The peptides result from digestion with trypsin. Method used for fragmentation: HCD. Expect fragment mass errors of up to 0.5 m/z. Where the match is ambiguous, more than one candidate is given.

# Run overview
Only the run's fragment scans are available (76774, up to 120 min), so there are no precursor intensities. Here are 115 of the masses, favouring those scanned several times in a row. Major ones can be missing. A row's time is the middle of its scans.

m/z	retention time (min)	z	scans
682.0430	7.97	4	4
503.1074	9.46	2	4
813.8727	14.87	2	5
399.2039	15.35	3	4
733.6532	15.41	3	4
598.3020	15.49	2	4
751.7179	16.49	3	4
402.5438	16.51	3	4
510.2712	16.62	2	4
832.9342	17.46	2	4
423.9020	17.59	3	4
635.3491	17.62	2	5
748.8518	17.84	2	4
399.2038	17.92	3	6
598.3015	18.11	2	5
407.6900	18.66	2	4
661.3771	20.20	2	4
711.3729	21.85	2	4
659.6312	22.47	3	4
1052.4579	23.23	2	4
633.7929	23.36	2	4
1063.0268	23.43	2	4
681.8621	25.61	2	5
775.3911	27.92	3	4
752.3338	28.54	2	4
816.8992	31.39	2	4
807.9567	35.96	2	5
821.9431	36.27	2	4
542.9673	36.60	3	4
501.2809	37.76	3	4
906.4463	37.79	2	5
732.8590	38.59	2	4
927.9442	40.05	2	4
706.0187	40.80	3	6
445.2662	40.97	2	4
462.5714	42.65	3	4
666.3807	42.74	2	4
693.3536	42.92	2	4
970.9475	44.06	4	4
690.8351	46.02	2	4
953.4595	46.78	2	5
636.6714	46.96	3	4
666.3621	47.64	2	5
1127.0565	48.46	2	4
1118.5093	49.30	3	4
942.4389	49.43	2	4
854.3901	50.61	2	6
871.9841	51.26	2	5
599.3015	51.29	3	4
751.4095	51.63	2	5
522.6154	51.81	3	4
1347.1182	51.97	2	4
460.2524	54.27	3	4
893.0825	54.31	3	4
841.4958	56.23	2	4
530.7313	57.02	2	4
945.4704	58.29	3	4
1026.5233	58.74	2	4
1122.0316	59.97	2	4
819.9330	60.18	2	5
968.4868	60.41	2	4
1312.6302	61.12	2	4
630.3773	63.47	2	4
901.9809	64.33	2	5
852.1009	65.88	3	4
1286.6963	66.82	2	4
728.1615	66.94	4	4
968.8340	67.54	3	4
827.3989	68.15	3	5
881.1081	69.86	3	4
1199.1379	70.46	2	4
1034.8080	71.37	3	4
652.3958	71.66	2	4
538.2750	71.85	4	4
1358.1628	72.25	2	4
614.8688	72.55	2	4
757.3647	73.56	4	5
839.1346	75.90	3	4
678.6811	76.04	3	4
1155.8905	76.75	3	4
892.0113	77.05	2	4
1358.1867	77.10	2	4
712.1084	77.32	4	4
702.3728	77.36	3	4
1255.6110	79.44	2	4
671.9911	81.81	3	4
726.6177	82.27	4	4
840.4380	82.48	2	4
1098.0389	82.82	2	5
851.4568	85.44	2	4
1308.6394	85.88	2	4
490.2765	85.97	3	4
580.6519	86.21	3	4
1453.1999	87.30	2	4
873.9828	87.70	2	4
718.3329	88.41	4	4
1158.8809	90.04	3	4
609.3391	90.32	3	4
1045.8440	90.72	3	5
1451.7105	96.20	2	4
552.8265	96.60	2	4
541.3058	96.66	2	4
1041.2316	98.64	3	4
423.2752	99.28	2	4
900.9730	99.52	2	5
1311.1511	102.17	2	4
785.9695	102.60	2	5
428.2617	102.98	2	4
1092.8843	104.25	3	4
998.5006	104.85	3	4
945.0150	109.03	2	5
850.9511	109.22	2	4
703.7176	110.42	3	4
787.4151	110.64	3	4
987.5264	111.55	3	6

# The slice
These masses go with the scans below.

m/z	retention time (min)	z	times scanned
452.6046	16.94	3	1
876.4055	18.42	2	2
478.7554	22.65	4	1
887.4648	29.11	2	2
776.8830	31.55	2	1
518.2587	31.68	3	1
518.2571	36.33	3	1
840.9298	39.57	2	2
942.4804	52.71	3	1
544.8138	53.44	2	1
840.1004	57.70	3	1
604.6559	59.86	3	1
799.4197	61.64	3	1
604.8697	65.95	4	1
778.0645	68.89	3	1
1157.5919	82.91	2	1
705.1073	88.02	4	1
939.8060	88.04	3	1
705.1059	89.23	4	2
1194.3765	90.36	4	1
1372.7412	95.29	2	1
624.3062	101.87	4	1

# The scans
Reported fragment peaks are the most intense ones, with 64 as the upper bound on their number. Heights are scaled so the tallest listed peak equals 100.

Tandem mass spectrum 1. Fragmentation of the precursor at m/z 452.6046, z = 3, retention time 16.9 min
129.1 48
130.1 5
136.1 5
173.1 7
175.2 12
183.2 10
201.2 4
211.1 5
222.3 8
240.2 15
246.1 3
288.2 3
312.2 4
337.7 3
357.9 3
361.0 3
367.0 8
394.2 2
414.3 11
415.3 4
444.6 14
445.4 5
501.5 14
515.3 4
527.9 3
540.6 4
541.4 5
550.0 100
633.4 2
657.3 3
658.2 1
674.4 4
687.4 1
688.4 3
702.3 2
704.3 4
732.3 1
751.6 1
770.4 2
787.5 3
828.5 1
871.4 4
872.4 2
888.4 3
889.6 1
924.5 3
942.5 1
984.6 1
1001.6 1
Ions assigned:
y1 175.2
b2-H2O 240.2
y5^2 337.7
y9^3 367.0
y6^2 394.2
y7^2 444.6
y8^2 501.5
y9^2 550.0
y5 674.4
y6 787.5
y7 888.4
y7 13C 889.6
y8 1001.6
Sequence: EKPLTITEIRR [almost certain]

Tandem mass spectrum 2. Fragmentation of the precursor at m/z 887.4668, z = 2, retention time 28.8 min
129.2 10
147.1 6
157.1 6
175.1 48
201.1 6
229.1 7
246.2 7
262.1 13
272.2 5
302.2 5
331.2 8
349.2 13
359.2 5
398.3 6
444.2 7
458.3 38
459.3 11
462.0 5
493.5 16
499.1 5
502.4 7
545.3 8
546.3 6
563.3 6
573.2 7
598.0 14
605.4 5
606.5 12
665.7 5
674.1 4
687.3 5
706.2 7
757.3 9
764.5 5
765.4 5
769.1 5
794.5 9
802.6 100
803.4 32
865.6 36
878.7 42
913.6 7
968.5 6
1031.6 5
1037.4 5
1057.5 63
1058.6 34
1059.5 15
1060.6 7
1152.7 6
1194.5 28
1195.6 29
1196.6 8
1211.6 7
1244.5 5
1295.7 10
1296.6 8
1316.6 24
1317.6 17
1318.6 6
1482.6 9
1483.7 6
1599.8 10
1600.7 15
Ions assigned:
y1-H2O 157.1
y1 175.1
y2-NH3 229.1
y2 246.2
b2 262.1
b3-H2O 331.2
b3 349.2
y3 359.2
b4-H2O 444.2
y4 458.3
y4 13C 459.3
y8^2 493.5
b5-H2O 545.3
b5 563.3
y5 573.2
y10^2 606.5
y13^2 757.3
precursor-H2O^2 878.7
y8-NH3 968.5
y10-NH3 1194.5
y10 1211.6
y11-NH3 1295.7
y11-NH3 13C 1296.6
b11 1316.6
b11 13C 1317.6
b14 1599.8
Sequence: FNSLTPEQQRDVIAR [almost certain]

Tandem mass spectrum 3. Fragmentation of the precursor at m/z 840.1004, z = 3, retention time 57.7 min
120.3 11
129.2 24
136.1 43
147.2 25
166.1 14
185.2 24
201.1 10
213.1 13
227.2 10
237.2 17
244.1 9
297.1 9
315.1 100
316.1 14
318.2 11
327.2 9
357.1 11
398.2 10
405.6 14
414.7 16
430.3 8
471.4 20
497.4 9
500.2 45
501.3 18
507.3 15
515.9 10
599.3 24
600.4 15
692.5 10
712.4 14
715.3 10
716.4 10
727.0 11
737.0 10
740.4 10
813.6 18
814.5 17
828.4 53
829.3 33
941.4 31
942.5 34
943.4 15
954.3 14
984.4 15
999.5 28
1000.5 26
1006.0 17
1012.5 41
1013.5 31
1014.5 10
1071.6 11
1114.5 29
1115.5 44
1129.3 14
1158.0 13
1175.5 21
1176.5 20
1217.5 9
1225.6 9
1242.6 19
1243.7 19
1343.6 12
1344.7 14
Ions assigned:
Y immonium 136.1
y1 147.2
y3-H2O 297.1
y3 315.1
b8^2 414.7
y5 500.2
y5 13C 501.3
y6 599.3
y7 712.4
b7 715.3
y8 813.6
b8 828.4
b8 13C 829.3
b9 941.4
y9 942.5
y9 13C 943.4
a10 984.4
y10 999.5
b10 1012.5
b10 13C 1013.5
y11 1114.5
b11 1175.5
y12-NH3 1225.6
y12 1242.6
y13 1343.6
Sequence: GDRTTPSIIAYTQDGETLVGQPAK [almost certain]

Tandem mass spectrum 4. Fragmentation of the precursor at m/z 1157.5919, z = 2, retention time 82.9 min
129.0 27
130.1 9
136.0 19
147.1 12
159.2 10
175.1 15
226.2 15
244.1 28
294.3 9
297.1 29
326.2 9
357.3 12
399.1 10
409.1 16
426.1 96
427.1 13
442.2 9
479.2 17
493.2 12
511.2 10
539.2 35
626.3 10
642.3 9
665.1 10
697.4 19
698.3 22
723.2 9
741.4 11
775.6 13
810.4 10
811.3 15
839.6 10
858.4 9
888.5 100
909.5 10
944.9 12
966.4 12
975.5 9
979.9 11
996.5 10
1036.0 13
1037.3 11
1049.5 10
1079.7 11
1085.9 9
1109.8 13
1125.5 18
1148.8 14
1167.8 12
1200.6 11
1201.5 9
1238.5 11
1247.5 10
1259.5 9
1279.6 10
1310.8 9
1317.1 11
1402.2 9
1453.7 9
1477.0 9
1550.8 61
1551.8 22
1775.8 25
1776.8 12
Ions assigned:
y1-H2O 129.0
y1 147.1
y2 294.3
b3 297.1
b4-NH3 409.1
b4 426.1
b4 13C 427.1
y4 479.2
a5 511.2
b5 539.2
y5 626.3
y6 697.4
y7 810.4
y15^2 811.3
y17^2 888.5
y8 909.5
y18^2 944.9
precursor-H2O^2 1148.8
y11 1238.5
y13 1453.7
y14 1550.8
y14 13C 1551.8
y17 1775.8
y17 13C 1776.8
Sequence: (-17.03)-QANELPGAPSQEEAVIAFGKFK [almost certain]

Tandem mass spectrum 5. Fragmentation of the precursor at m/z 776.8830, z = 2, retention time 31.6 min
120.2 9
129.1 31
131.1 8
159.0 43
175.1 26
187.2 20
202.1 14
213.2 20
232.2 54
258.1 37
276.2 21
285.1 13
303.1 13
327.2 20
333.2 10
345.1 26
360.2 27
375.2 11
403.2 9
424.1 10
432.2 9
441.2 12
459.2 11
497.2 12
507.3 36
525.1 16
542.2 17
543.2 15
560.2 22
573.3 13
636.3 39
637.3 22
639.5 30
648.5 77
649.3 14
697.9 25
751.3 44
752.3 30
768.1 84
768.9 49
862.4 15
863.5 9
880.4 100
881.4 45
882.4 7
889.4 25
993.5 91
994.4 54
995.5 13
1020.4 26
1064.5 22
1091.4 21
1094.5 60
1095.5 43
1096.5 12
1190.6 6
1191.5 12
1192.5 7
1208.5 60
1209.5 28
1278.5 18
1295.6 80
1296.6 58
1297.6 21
Ions assigned:
a2 131.1
b2 159.0
y1 175.1
y2 232.2
b3 258.1
b4-H2O 327.2
b4 345.1
y3 360.2
b5-H2O 441.2
b5 459.2
y8^2 497.2
y4 507.3
b6-H2O 542.2
b6 560.2
y5 636.3
y11^2 648.5
y12^2 697.9
y6 751.3
precursor-H2O^2 768.1
y7-H2O 862.4
y7-H2O 13C 863.5
y7 880.4
y7 13C 881.4
a9 889.4
y8 993.5
y8 13C 994.4
y9 1094.5
y9 13C 1095.5
y10-H2O 1190.6
y10 1208.5
y10 13C 1209.5
y11 1295.6
y11 13C 1296.6
Sequence: TGVSNTLEN(+0.98)EFKGR [almost certain]

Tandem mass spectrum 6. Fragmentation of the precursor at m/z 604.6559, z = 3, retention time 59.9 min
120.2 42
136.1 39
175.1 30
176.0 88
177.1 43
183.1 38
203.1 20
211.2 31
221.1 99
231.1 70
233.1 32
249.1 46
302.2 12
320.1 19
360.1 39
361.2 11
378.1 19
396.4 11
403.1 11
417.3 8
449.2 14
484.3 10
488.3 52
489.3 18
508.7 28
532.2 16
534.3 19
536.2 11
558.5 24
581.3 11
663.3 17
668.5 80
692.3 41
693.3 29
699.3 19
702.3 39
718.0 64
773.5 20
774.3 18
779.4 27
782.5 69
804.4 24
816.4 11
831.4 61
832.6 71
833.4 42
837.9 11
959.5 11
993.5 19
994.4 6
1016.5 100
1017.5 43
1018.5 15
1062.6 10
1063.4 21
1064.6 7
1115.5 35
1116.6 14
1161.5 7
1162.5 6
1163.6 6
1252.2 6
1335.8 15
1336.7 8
Ions assigned:
F immonium 120.2
Y immonium 136.1
y1 175.1
a2 221.1
b2-H2O 231.1
b2 249.1
y5^2 302.2
b3-H2O 360.1
b3-H2O 13C 361.2
b3 378.1
a4 449.2
y4 488.3
y4 13C 489.3
y9^2 508.7
b5 534.3
y10^2 558.5
b12^2 663.3
y12^2 668.5
y6 702.3
y13^2 718.0
y14-H2O^2 773.5
y14^2 782.5
y7 831.4
y15^2 832.6
y8 959.5
y9 1016.5
y9 13C 1017.5
y10 1115.5
y10 13C 1116.6
y12 1335.8
y12 13C 1336.7
Sequence: FTEVGYVGKEVDSIIR [almost certain]

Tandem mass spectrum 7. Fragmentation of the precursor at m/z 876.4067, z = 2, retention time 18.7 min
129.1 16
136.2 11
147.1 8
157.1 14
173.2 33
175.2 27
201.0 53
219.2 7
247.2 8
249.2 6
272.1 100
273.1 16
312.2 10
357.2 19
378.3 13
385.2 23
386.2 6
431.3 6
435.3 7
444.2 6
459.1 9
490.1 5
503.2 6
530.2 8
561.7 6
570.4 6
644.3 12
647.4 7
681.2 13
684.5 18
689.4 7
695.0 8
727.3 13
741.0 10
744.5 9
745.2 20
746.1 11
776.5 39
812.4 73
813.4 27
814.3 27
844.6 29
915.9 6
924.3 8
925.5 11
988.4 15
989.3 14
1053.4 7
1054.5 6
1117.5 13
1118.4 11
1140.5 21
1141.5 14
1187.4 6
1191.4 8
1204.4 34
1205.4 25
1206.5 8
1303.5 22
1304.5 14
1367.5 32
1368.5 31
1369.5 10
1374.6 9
Ions assigned: -
Sequence: unassigned

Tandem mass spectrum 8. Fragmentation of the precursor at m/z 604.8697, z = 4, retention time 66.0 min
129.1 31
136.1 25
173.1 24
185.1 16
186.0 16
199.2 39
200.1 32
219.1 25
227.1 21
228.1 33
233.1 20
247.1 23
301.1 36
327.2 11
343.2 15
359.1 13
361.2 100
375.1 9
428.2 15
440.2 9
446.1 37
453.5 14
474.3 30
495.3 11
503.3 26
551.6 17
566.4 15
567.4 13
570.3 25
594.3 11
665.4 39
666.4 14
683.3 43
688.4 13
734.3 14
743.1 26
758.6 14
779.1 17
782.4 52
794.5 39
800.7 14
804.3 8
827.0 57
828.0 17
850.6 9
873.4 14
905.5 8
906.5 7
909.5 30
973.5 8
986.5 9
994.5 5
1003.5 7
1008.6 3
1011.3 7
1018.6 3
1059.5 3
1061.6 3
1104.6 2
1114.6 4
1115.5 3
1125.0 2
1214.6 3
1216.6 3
Ions assigned:
y1-H2O 129.1
y3-H2O 343.2
y3 361.2
y4 474.3
b11^2 495.3
b6 566.4
b7 665.4
b7 13C 666.4
y20^3 683.3
y14^2 743.1
y7 758.6
y16^2 827.0
y8 873.4
y9 986.5
y21^2 1059.5
y10 1114.6
y10 13C 1115.5
Sequence: VAKAPVVVPAGVDVKIN(+0.98)GQVITIK [almost certain]

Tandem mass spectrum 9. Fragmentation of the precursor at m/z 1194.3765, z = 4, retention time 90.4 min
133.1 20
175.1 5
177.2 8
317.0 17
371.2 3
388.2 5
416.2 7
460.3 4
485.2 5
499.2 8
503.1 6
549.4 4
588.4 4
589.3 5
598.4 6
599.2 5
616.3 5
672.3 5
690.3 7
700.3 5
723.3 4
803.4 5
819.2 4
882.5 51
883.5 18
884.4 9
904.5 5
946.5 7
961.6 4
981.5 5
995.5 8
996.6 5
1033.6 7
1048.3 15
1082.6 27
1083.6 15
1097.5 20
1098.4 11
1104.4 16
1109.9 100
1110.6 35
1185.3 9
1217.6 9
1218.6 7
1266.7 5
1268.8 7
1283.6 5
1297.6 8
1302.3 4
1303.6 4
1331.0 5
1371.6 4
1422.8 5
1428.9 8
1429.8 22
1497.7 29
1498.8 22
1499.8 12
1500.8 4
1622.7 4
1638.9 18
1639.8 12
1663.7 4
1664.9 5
Ions assigned: -
Sequence: unknown

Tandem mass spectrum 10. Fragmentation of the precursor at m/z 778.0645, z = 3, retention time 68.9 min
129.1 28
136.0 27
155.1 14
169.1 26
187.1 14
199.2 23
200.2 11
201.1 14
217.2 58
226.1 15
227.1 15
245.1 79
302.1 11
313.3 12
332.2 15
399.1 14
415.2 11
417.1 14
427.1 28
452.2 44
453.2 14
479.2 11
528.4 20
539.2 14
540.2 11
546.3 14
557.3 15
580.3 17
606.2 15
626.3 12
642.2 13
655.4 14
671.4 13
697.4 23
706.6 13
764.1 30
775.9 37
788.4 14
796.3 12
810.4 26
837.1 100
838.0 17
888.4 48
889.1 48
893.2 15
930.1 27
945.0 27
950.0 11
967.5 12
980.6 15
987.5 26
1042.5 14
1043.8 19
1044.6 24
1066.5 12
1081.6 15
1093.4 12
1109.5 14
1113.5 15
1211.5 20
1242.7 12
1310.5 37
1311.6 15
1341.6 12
Against scan 4, the neutral mass is about 18.00 Da heavier. The peaks in common include scan 4's y4, y5, y6, y7, y17^2 and y18^2. Shifted by that mass: that scan's b5 to 557.3.
Ions assigned:
y1-H2O 129.1
b2 201.1
b4-NH3 427.1
y4 479.2
b5 557.3
y5 626.3
y6 697.4
y14^2 775.9
y7 810.4
y17^2 888.4
y18^2 945.0
y9 980.6
y20^2 1066.5
y10 1109.5
Sequence: Q(+0.98)ANELPGAPSQEEAVIAFGKFK [about even]; or QAN(+0.98)ELPGAPSQEEAVIAFGKFK [less likely]
The doubt is over which residue is modified.

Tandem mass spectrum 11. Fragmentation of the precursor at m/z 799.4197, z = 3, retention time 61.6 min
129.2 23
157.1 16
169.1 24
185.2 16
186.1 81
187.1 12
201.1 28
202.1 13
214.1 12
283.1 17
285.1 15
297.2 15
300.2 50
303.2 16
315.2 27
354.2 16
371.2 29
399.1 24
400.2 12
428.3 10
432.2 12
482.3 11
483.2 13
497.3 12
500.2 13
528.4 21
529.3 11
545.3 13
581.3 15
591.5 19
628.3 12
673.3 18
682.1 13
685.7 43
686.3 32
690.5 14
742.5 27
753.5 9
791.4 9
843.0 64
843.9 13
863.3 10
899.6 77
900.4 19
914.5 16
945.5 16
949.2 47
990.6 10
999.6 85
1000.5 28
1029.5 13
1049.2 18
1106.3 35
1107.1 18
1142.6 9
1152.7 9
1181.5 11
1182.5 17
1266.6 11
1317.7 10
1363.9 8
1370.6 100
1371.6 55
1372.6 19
Ions assigned:
y1-H2O 157.1
b2-NH3 169.1
b2 186.1
b3-NH3 283.1
y2-H2O 285.1
b3 300.2
y2 303.2
a4 371.2
b4 399.1
y3 432.2
b5-H2O 482.3
b5-NH3 483.2
b5 500.2
y4 545.3
b6-H2O 581.3
y5 673.3
y11^2 685.7
y12^2 742.5
y14^2 843.0
y15^2 899.6
y7 914.5
y16^2 949.2
y17-H2O^2 990.6
y17^2 999.6
y8 1029.5
y18^2 1049.2
y19^2 1106.3
y11 1370.6
y11 13C 1371.6
Sequence: GQNVTVISNLPEDDIKQLEQR [almost certain]

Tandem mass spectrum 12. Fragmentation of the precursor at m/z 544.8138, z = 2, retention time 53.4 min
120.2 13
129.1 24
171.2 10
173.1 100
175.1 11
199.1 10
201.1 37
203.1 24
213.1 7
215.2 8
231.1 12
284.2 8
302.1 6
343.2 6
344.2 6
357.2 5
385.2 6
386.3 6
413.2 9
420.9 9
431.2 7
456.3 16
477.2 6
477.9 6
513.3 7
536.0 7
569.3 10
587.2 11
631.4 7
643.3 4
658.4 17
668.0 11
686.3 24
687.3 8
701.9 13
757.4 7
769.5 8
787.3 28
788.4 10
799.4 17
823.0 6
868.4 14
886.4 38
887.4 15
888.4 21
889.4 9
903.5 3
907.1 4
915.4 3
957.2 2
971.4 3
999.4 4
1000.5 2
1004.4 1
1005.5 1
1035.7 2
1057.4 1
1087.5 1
Ions assigned:
a2 173.1
b2 201.1
y2 203.1
b4-H2O 413.2
b4 431.2
y6 658.4
b7 or y7 787.3
b8-H2O 868.4
b8 886.4
b8 13C 887.4
y8 888.4
y8 13C 889.4
a9 971.4
b9 999.4
b9 13C 1000.5
Sequence: SLTEIKDVLA [almost certain]

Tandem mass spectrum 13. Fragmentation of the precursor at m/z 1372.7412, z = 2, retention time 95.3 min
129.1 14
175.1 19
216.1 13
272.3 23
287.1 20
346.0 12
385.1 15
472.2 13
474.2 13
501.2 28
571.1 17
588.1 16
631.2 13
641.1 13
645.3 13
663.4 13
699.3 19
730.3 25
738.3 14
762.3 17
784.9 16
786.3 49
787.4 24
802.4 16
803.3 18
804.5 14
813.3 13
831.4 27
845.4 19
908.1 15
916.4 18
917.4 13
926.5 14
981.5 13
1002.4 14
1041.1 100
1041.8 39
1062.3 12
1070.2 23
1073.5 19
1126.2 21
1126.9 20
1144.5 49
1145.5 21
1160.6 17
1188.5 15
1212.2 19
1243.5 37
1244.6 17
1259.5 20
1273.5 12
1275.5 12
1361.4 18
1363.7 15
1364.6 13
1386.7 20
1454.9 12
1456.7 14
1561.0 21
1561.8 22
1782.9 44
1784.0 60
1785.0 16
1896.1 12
Ions assigned:
b5-H2O 588.1
b6-H2O 645.3
y6 730.3
b7 762.3
y14-H2O^2 784.9
b8-H2O 831.4
y7 845.4
y8 916.4
y8 13C 917.4
y19^2 1041.8
y20^2 1070.2
y10 1144.5
y10 13C 1145.5
b12 1259.5
y11 1273.5
precursor-H2O^2 1363.7
y12 1386.7
y16 1782.9
y16 13C 1784.0
y17 1896.1
Sequence: IFTEDGVSIPVTVIEVEAN(+0.98)RVTQVK [highly likely]; or IFTEDGVSIPVTVIEVEANRVTQ(+0.98)VK [less likely]
The doubt is over which residue is modified.

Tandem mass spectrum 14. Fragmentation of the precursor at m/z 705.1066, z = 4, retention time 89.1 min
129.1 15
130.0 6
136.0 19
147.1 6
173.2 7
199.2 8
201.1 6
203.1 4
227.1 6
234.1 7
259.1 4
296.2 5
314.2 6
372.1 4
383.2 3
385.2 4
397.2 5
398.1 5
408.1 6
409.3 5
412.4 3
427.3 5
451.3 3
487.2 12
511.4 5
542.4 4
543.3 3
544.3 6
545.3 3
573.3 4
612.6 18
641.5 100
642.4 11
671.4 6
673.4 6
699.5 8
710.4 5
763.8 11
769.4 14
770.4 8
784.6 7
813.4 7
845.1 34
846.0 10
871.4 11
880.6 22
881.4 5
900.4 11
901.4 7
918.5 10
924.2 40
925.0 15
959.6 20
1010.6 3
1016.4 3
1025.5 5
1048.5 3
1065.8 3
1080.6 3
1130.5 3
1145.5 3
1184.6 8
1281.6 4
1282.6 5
Ions assigned:
y1-H2O 129.1
Y immonium 136.0
y1 147.1
y3^2 199.2
y2 234.1
y3 397.2
b5 511.4
y4 544.3
y10^2 641.5
y5 673.4
y12^2 or y19-H2O^3 763.8
b7 769.4
b7 13C 770.4
y13^2 845.1
y14-H2O^2 871.4
y14^2 880.6
b8 900.4
b8 13C 901.4
y15^2 924.2
y16^2 959.6
y9 1184.6
y10 1281.6
Sequence: VKGLIEEMASAYEDPK(+42.01)EVIEFYSK [less likely]

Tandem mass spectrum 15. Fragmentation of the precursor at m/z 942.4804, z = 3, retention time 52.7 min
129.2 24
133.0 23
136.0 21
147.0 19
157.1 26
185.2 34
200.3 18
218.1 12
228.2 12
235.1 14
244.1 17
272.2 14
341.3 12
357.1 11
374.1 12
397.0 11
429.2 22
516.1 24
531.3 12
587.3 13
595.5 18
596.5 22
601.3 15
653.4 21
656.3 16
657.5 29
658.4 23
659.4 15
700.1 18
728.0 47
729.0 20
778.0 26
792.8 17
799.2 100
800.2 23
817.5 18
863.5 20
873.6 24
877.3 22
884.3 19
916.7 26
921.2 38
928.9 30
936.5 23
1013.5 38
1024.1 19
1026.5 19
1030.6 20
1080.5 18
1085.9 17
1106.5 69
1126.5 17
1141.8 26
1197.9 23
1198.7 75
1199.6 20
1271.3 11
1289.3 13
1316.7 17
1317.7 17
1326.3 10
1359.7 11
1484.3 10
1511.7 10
Ions assigned:
y1-H2O 157.1
y4 531.3
y10^2 596.5
b13^2 653.4
b6 656.3
precursor-H2O^3 936.5
y20^2 1085.9
b25^2 1326.3
Sequence: (+42.01)-MPNSLAGGQVPNPTLDAFDLVDRSLR [about even]; or SVTENQAKTLNMPREHEENIFIPK [less likely]
More than one peptide fits the precursor and some of the fragments.

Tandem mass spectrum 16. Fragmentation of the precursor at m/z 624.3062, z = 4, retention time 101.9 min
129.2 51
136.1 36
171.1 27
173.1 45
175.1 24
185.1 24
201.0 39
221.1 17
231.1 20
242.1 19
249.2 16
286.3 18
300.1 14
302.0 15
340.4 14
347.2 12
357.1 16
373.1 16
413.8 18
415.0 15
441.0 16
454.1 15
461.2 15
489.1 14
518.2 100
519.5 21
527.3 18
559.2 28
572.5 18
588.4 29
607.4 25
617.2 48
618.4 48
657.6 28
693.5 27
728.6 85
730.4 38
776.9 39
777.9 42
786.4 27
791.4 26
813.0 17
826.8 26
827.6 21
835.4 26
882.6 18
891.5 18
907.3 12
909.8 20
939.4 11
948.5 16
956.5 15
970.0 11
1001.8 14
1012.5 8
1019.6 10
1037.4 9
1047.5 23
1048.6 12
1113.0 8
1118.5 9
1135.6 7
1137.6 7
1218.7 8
Ions assigned: -
Sequence: unknown

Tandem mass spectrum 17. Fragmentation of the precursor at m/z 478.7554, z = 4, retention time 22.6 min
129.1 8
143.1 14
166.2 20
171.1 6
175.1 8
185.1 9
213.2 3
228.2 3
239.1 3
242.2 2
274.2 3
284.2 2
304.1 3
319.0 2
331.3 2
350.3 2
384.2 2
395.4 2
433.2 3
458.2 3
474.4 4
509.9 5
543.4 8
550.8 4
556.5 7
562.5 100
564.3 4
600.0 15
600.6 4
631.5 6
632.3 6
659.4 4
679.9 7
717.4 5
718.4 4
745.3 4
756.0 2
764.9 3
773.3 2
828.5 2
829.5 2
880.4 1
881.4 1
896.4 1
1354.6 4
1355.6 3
Ions assigned:
b4^2 143.1
y2^2 166.2
y1 175.1
b3 228.2
y4^2 274.2
precursor-H2O^4 474.4
y8^2 509.9
y14^3 543.4
b12^2 or y15^3 562.5
y16^3 600.0
y5-NH3 659.4
y12^2 679.9
Sequence: GGIGLRGPGETQLETDRR [almost certain]

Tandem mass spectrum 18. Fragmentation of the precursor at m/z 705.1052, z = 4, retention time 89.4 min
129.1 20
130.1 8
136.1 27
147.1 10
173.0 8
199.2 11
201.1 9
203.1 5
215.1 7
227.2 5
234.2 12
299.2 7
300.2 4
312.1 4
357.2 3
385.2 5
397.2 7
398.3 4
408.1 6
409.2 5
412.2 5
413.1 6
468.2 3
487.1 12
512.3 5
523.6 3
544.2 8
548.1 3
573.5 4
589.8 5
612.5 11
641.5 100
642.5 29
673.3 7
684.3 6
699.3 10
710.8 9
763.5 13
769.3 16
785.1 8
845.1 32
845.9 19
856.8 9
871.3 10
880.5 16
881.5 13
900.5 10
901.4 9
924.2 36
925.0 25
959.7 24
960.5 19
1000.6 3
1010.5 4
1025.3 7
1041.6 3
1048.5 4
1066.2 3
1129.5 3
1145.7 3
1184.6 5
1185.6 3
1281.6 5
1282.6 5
Ions assigned: -
Sequence: none found

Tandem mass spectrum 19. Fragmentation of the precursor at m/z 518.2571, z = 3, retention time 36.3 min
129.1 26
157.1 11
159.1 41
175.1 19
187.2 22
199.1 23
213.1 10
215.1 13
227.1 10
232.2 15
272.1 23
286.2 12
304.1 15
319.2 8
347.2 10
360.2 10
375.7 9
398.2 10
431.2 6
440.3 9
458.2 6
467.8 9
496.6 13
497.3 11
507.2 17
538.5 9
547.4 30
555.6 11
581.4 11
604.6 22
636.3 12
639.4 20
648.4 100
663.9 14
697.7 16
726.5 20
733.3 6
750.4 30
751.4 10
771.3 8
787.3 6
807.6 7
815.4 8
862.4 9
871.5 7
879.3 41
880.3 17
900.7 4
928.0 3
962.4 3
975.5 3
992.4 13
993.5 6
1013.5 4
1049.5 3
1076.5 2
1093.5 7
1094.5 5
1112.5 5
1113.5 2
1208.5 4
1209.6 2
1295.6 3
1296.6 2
Same neutral mass as scan 5, at another charge, but 5 min later. A modification may sit on another residue here, which would move the fragments between the two sites. Shared peaks include that scan's y2, y3, y4, y5, y10, y11, y11^2 and y12^2.
Ions assigned:
y1-H2O 157.1
b2 159.1
y1 175.1
y2-NH3 215.1
y2 232.2
y3 360.2
y6^2 375.7
y7-H2O^2 431.2
y7^2 440.3
y8^2 496.6
y4 507.2
y9^2 547.4
y10^2 604.6
y5 636.3
y11-H2O^2 639.4
y11^2 648.4
y12^2 697.7
y13^2 726.5
y6-NH3 733.3
y6 750.4
y6 13C 751.4
y7-NH3 862.4
y7 879.3
y7 13C 880.3
y8-NH3 975.5
y8 992.4
y8 13C 993.5
y9 1093.5
y9 13C 1094.5
y10 1208.5
y10 13C 1209.6
y11 1295.6
y11 13C 1296.6
Sequence: TGVSN(+0.98)TLENEFKGR [highly likely]

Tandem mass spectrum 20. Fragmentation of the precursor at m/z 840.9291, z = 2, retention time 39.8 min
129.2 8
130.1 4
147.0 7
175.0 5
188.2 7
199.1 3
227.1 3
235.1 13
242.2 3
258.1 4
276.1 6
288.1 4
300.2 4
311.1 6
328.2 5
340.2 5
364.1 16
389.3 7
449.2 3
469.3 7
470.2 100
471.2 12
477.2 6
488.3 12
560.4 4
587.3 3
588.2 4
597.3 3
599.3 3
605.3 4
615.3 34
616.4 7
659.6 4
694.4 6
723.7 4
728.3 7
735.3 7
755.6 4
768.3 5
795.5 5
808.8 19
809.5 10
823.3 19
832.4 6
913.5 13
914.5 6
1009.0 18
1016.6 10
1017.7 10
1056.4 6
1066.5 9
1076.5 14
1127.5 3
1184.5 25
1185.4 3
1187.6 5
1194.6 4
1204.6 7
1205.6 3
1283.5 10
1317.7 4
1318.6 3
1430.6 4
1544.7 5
Ions assigned:
y1-H2O 129.2
y1 147.0
b2 235.1
y2-H2O 258.1
y2 276.1
b3 364.1
y3 389.3
a4 449.2
b4 477.2
b5-H2O 587.3
b5-NH3 588.2
y5-H2O 597.3
b5 605.3
y5 615.3
y5 13C 616.4
y11^2 659.6
y6 728.3
b6 768.3
y8 913.5
y8 13C 914.5
b9 1066.5
y9 1076.5
y10-NH3 1187.6
y10 1204.6
y10 13C 1205.6
y11 1317.7
y11 13C 1318.6
Sequence: M(+15.99)SELQYGKIPELEK [almost certain]

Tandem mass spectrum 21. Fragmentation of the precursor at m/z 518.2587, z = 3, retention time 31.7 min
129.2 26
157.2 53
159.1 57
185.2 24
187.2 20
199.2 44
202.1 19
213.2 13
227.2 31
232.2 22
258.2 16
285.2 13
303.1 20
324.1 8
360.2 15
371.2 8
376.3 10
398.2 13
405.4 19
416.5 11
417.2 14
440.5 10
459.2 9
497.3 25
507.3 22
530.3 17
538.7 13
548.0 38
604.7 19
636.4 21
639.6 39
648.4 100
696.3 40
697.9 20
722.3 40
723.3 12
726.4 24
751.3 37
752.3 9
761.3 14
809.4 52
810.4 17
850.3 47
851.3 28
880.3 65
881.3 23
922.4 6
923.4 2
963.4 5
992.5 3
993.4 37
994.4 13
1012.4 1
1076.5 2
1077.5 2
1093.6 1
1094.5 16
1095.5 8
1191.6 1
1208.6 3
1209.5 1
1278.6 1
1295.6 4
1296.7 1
The same neutral mass as scan 5, in a different charge state and at about the same time. Shared peaks include that scan's y7, y8, y8^2, y9, y10, y11, y11^2 and y12^2.
Ions assigned:
y1-H2O 157.2
b2 159.1
y2 232.2
b3 258.2
y3 360.2
y6^2 376.3
b5 459.2
y8^2 497.3
y4 507.3
y9^2 548.0
y10^2 604.7
y5 636.4
y11^2 648.4
y12^2 697.9
y13^2 726.4
y6 751.3
y6 13C 752.3
y7 880.3
y7 13C 881.3
y8 993.4
y8 13C 994.4
y9-H2O 1076.5
y9 1094.5
y9 13C 1095.5
y10 1208.6
y10 13C 1209.5
y11 1295.6
y11 13C 1296.7
Sequence: TGVSNTLEN(+0.98)EFKGR [almost certain]

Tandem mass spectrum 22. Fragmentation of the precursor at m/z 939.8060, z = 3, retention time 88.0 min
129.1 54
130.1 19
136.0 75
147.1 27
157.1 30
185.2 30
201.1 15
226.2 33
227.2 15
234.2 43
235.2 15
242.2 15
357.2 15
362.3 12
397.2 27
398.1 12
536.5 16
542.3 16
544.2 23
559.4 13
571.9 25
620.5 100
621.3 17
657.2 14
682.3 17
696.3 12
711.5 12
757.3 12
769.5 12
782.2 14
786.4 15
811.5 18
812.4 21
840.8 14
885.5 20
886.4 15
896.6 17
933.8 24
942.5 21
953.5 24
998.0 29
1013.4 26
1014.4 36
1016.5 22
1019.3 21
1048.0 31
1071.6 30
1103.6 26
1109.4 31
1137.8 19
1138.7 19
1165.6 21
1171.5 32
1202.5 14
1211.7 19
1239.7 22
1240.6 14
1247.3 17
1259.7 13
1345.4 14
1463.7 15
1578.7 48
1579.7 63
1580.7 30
Ions assigned: -
Sequence: no reliable match

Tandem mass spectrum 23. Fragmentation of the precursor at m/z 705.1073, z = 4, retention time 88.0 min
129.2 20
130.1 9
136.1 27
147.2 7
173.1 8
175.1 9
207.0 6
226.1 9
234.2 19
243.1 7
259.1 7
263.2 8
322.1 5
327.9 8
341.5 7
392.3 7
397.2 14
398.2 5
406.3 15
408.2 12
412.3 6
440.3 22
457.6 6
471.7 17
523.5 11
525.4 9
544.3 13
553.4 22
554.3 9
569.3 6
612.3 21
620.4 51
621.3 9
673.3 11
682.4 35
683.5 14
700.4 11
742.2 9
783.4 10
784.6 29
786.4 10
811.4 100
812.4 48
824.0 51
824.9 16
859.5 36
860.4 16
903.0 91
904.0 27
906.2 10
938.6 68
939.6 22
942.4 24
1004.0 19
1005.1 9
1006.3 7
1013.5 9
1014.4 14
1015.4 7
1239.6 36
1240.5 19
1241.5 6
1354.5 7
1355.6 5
Ions assigned:
y1-H2O 129.2
Y immonium 136.1
y1 147.2
y2 234.2
y3 397.2
y3 13C 398.2
b7^2 406.3
a4 412.3
b4 440.3
b8^2 471.7
a5 525.4
y4 544.3
b5 553.4
b5 13C 554.3
y10^2 620.4
y5 673.3
b6 682.4
b6 13C 683.5
y12^2 742.2
a7 783.4
y6 786.4
b7 811.4
b7 13C 812.4
y13^2 824.0
y14^2 859.5
y15^2 903.0
y16^2 938.6
b8 942.4
y17^2 1004.0
b9 1013.5
y8 1014.4
y8 13C 1015.4
y10 1239.6
y10 13C 1240.5
y11 1354.5
y11 13C 1355.6
Sequence: (+42.01)-VKGLIEEMASAYEDPKEVIEFYSK [more likely than not]

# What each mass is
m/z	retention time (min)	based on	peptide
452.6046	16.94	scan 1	EKPLTITEIRR
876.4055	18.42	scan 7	unassigned
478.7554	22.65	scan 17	GGIGLRGPGETQLETDRR
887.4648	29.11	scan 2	FNSLTPEQQRDVIAR
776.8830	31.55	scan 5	TGVSNTLEN(+0.98)EFKGR
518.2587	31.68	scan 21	TGVSNTLEN(+0.98)EFKGR
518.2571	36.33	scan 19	TGVSN(+0.98)TLENEFKGR
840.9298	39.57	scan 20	M(+15.99)SELQYGKIPELEK
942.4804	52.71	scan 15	(+42.01)-MPNSLAGGQVPNPTLDAFDLVDRSLR (uncertain)
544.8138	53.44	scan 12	SLTEIKDVLA
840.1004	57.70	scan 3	GDRTTPSIIAYTQDGETLVGQPAK
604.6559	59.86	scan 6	FTEVGYVGKEVDSIIR
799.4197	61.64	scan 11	GQNVTVISNLPEDDIKQLEQR
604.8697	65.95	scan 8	VAKAPVVVPAGVDVKIN(+0.98)GQVITIK
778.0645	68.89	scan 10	Q(+0.98)ANELPGAPSQEEAVIAFGKFK (site uncertain)
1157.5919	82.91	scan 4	(-17.03)-QANELPGAPSQEEAVIAFGKFK
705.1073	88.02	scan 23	(+42.01)-VKGLIEEMASAYEDPKEVIEFYSK (uncertain)
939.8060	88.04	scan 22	unassigned
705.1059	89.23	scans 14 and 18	VKGLIEEMASAYEDPK(+42.01)EVIEFYSK (only a guess)
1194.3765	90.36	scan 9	unassigned
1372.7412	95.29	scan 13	IFTEDGVSIPVTVIEVEAN(+0.98)RVTQVK (site uncertain)
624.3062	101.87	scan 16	unassigned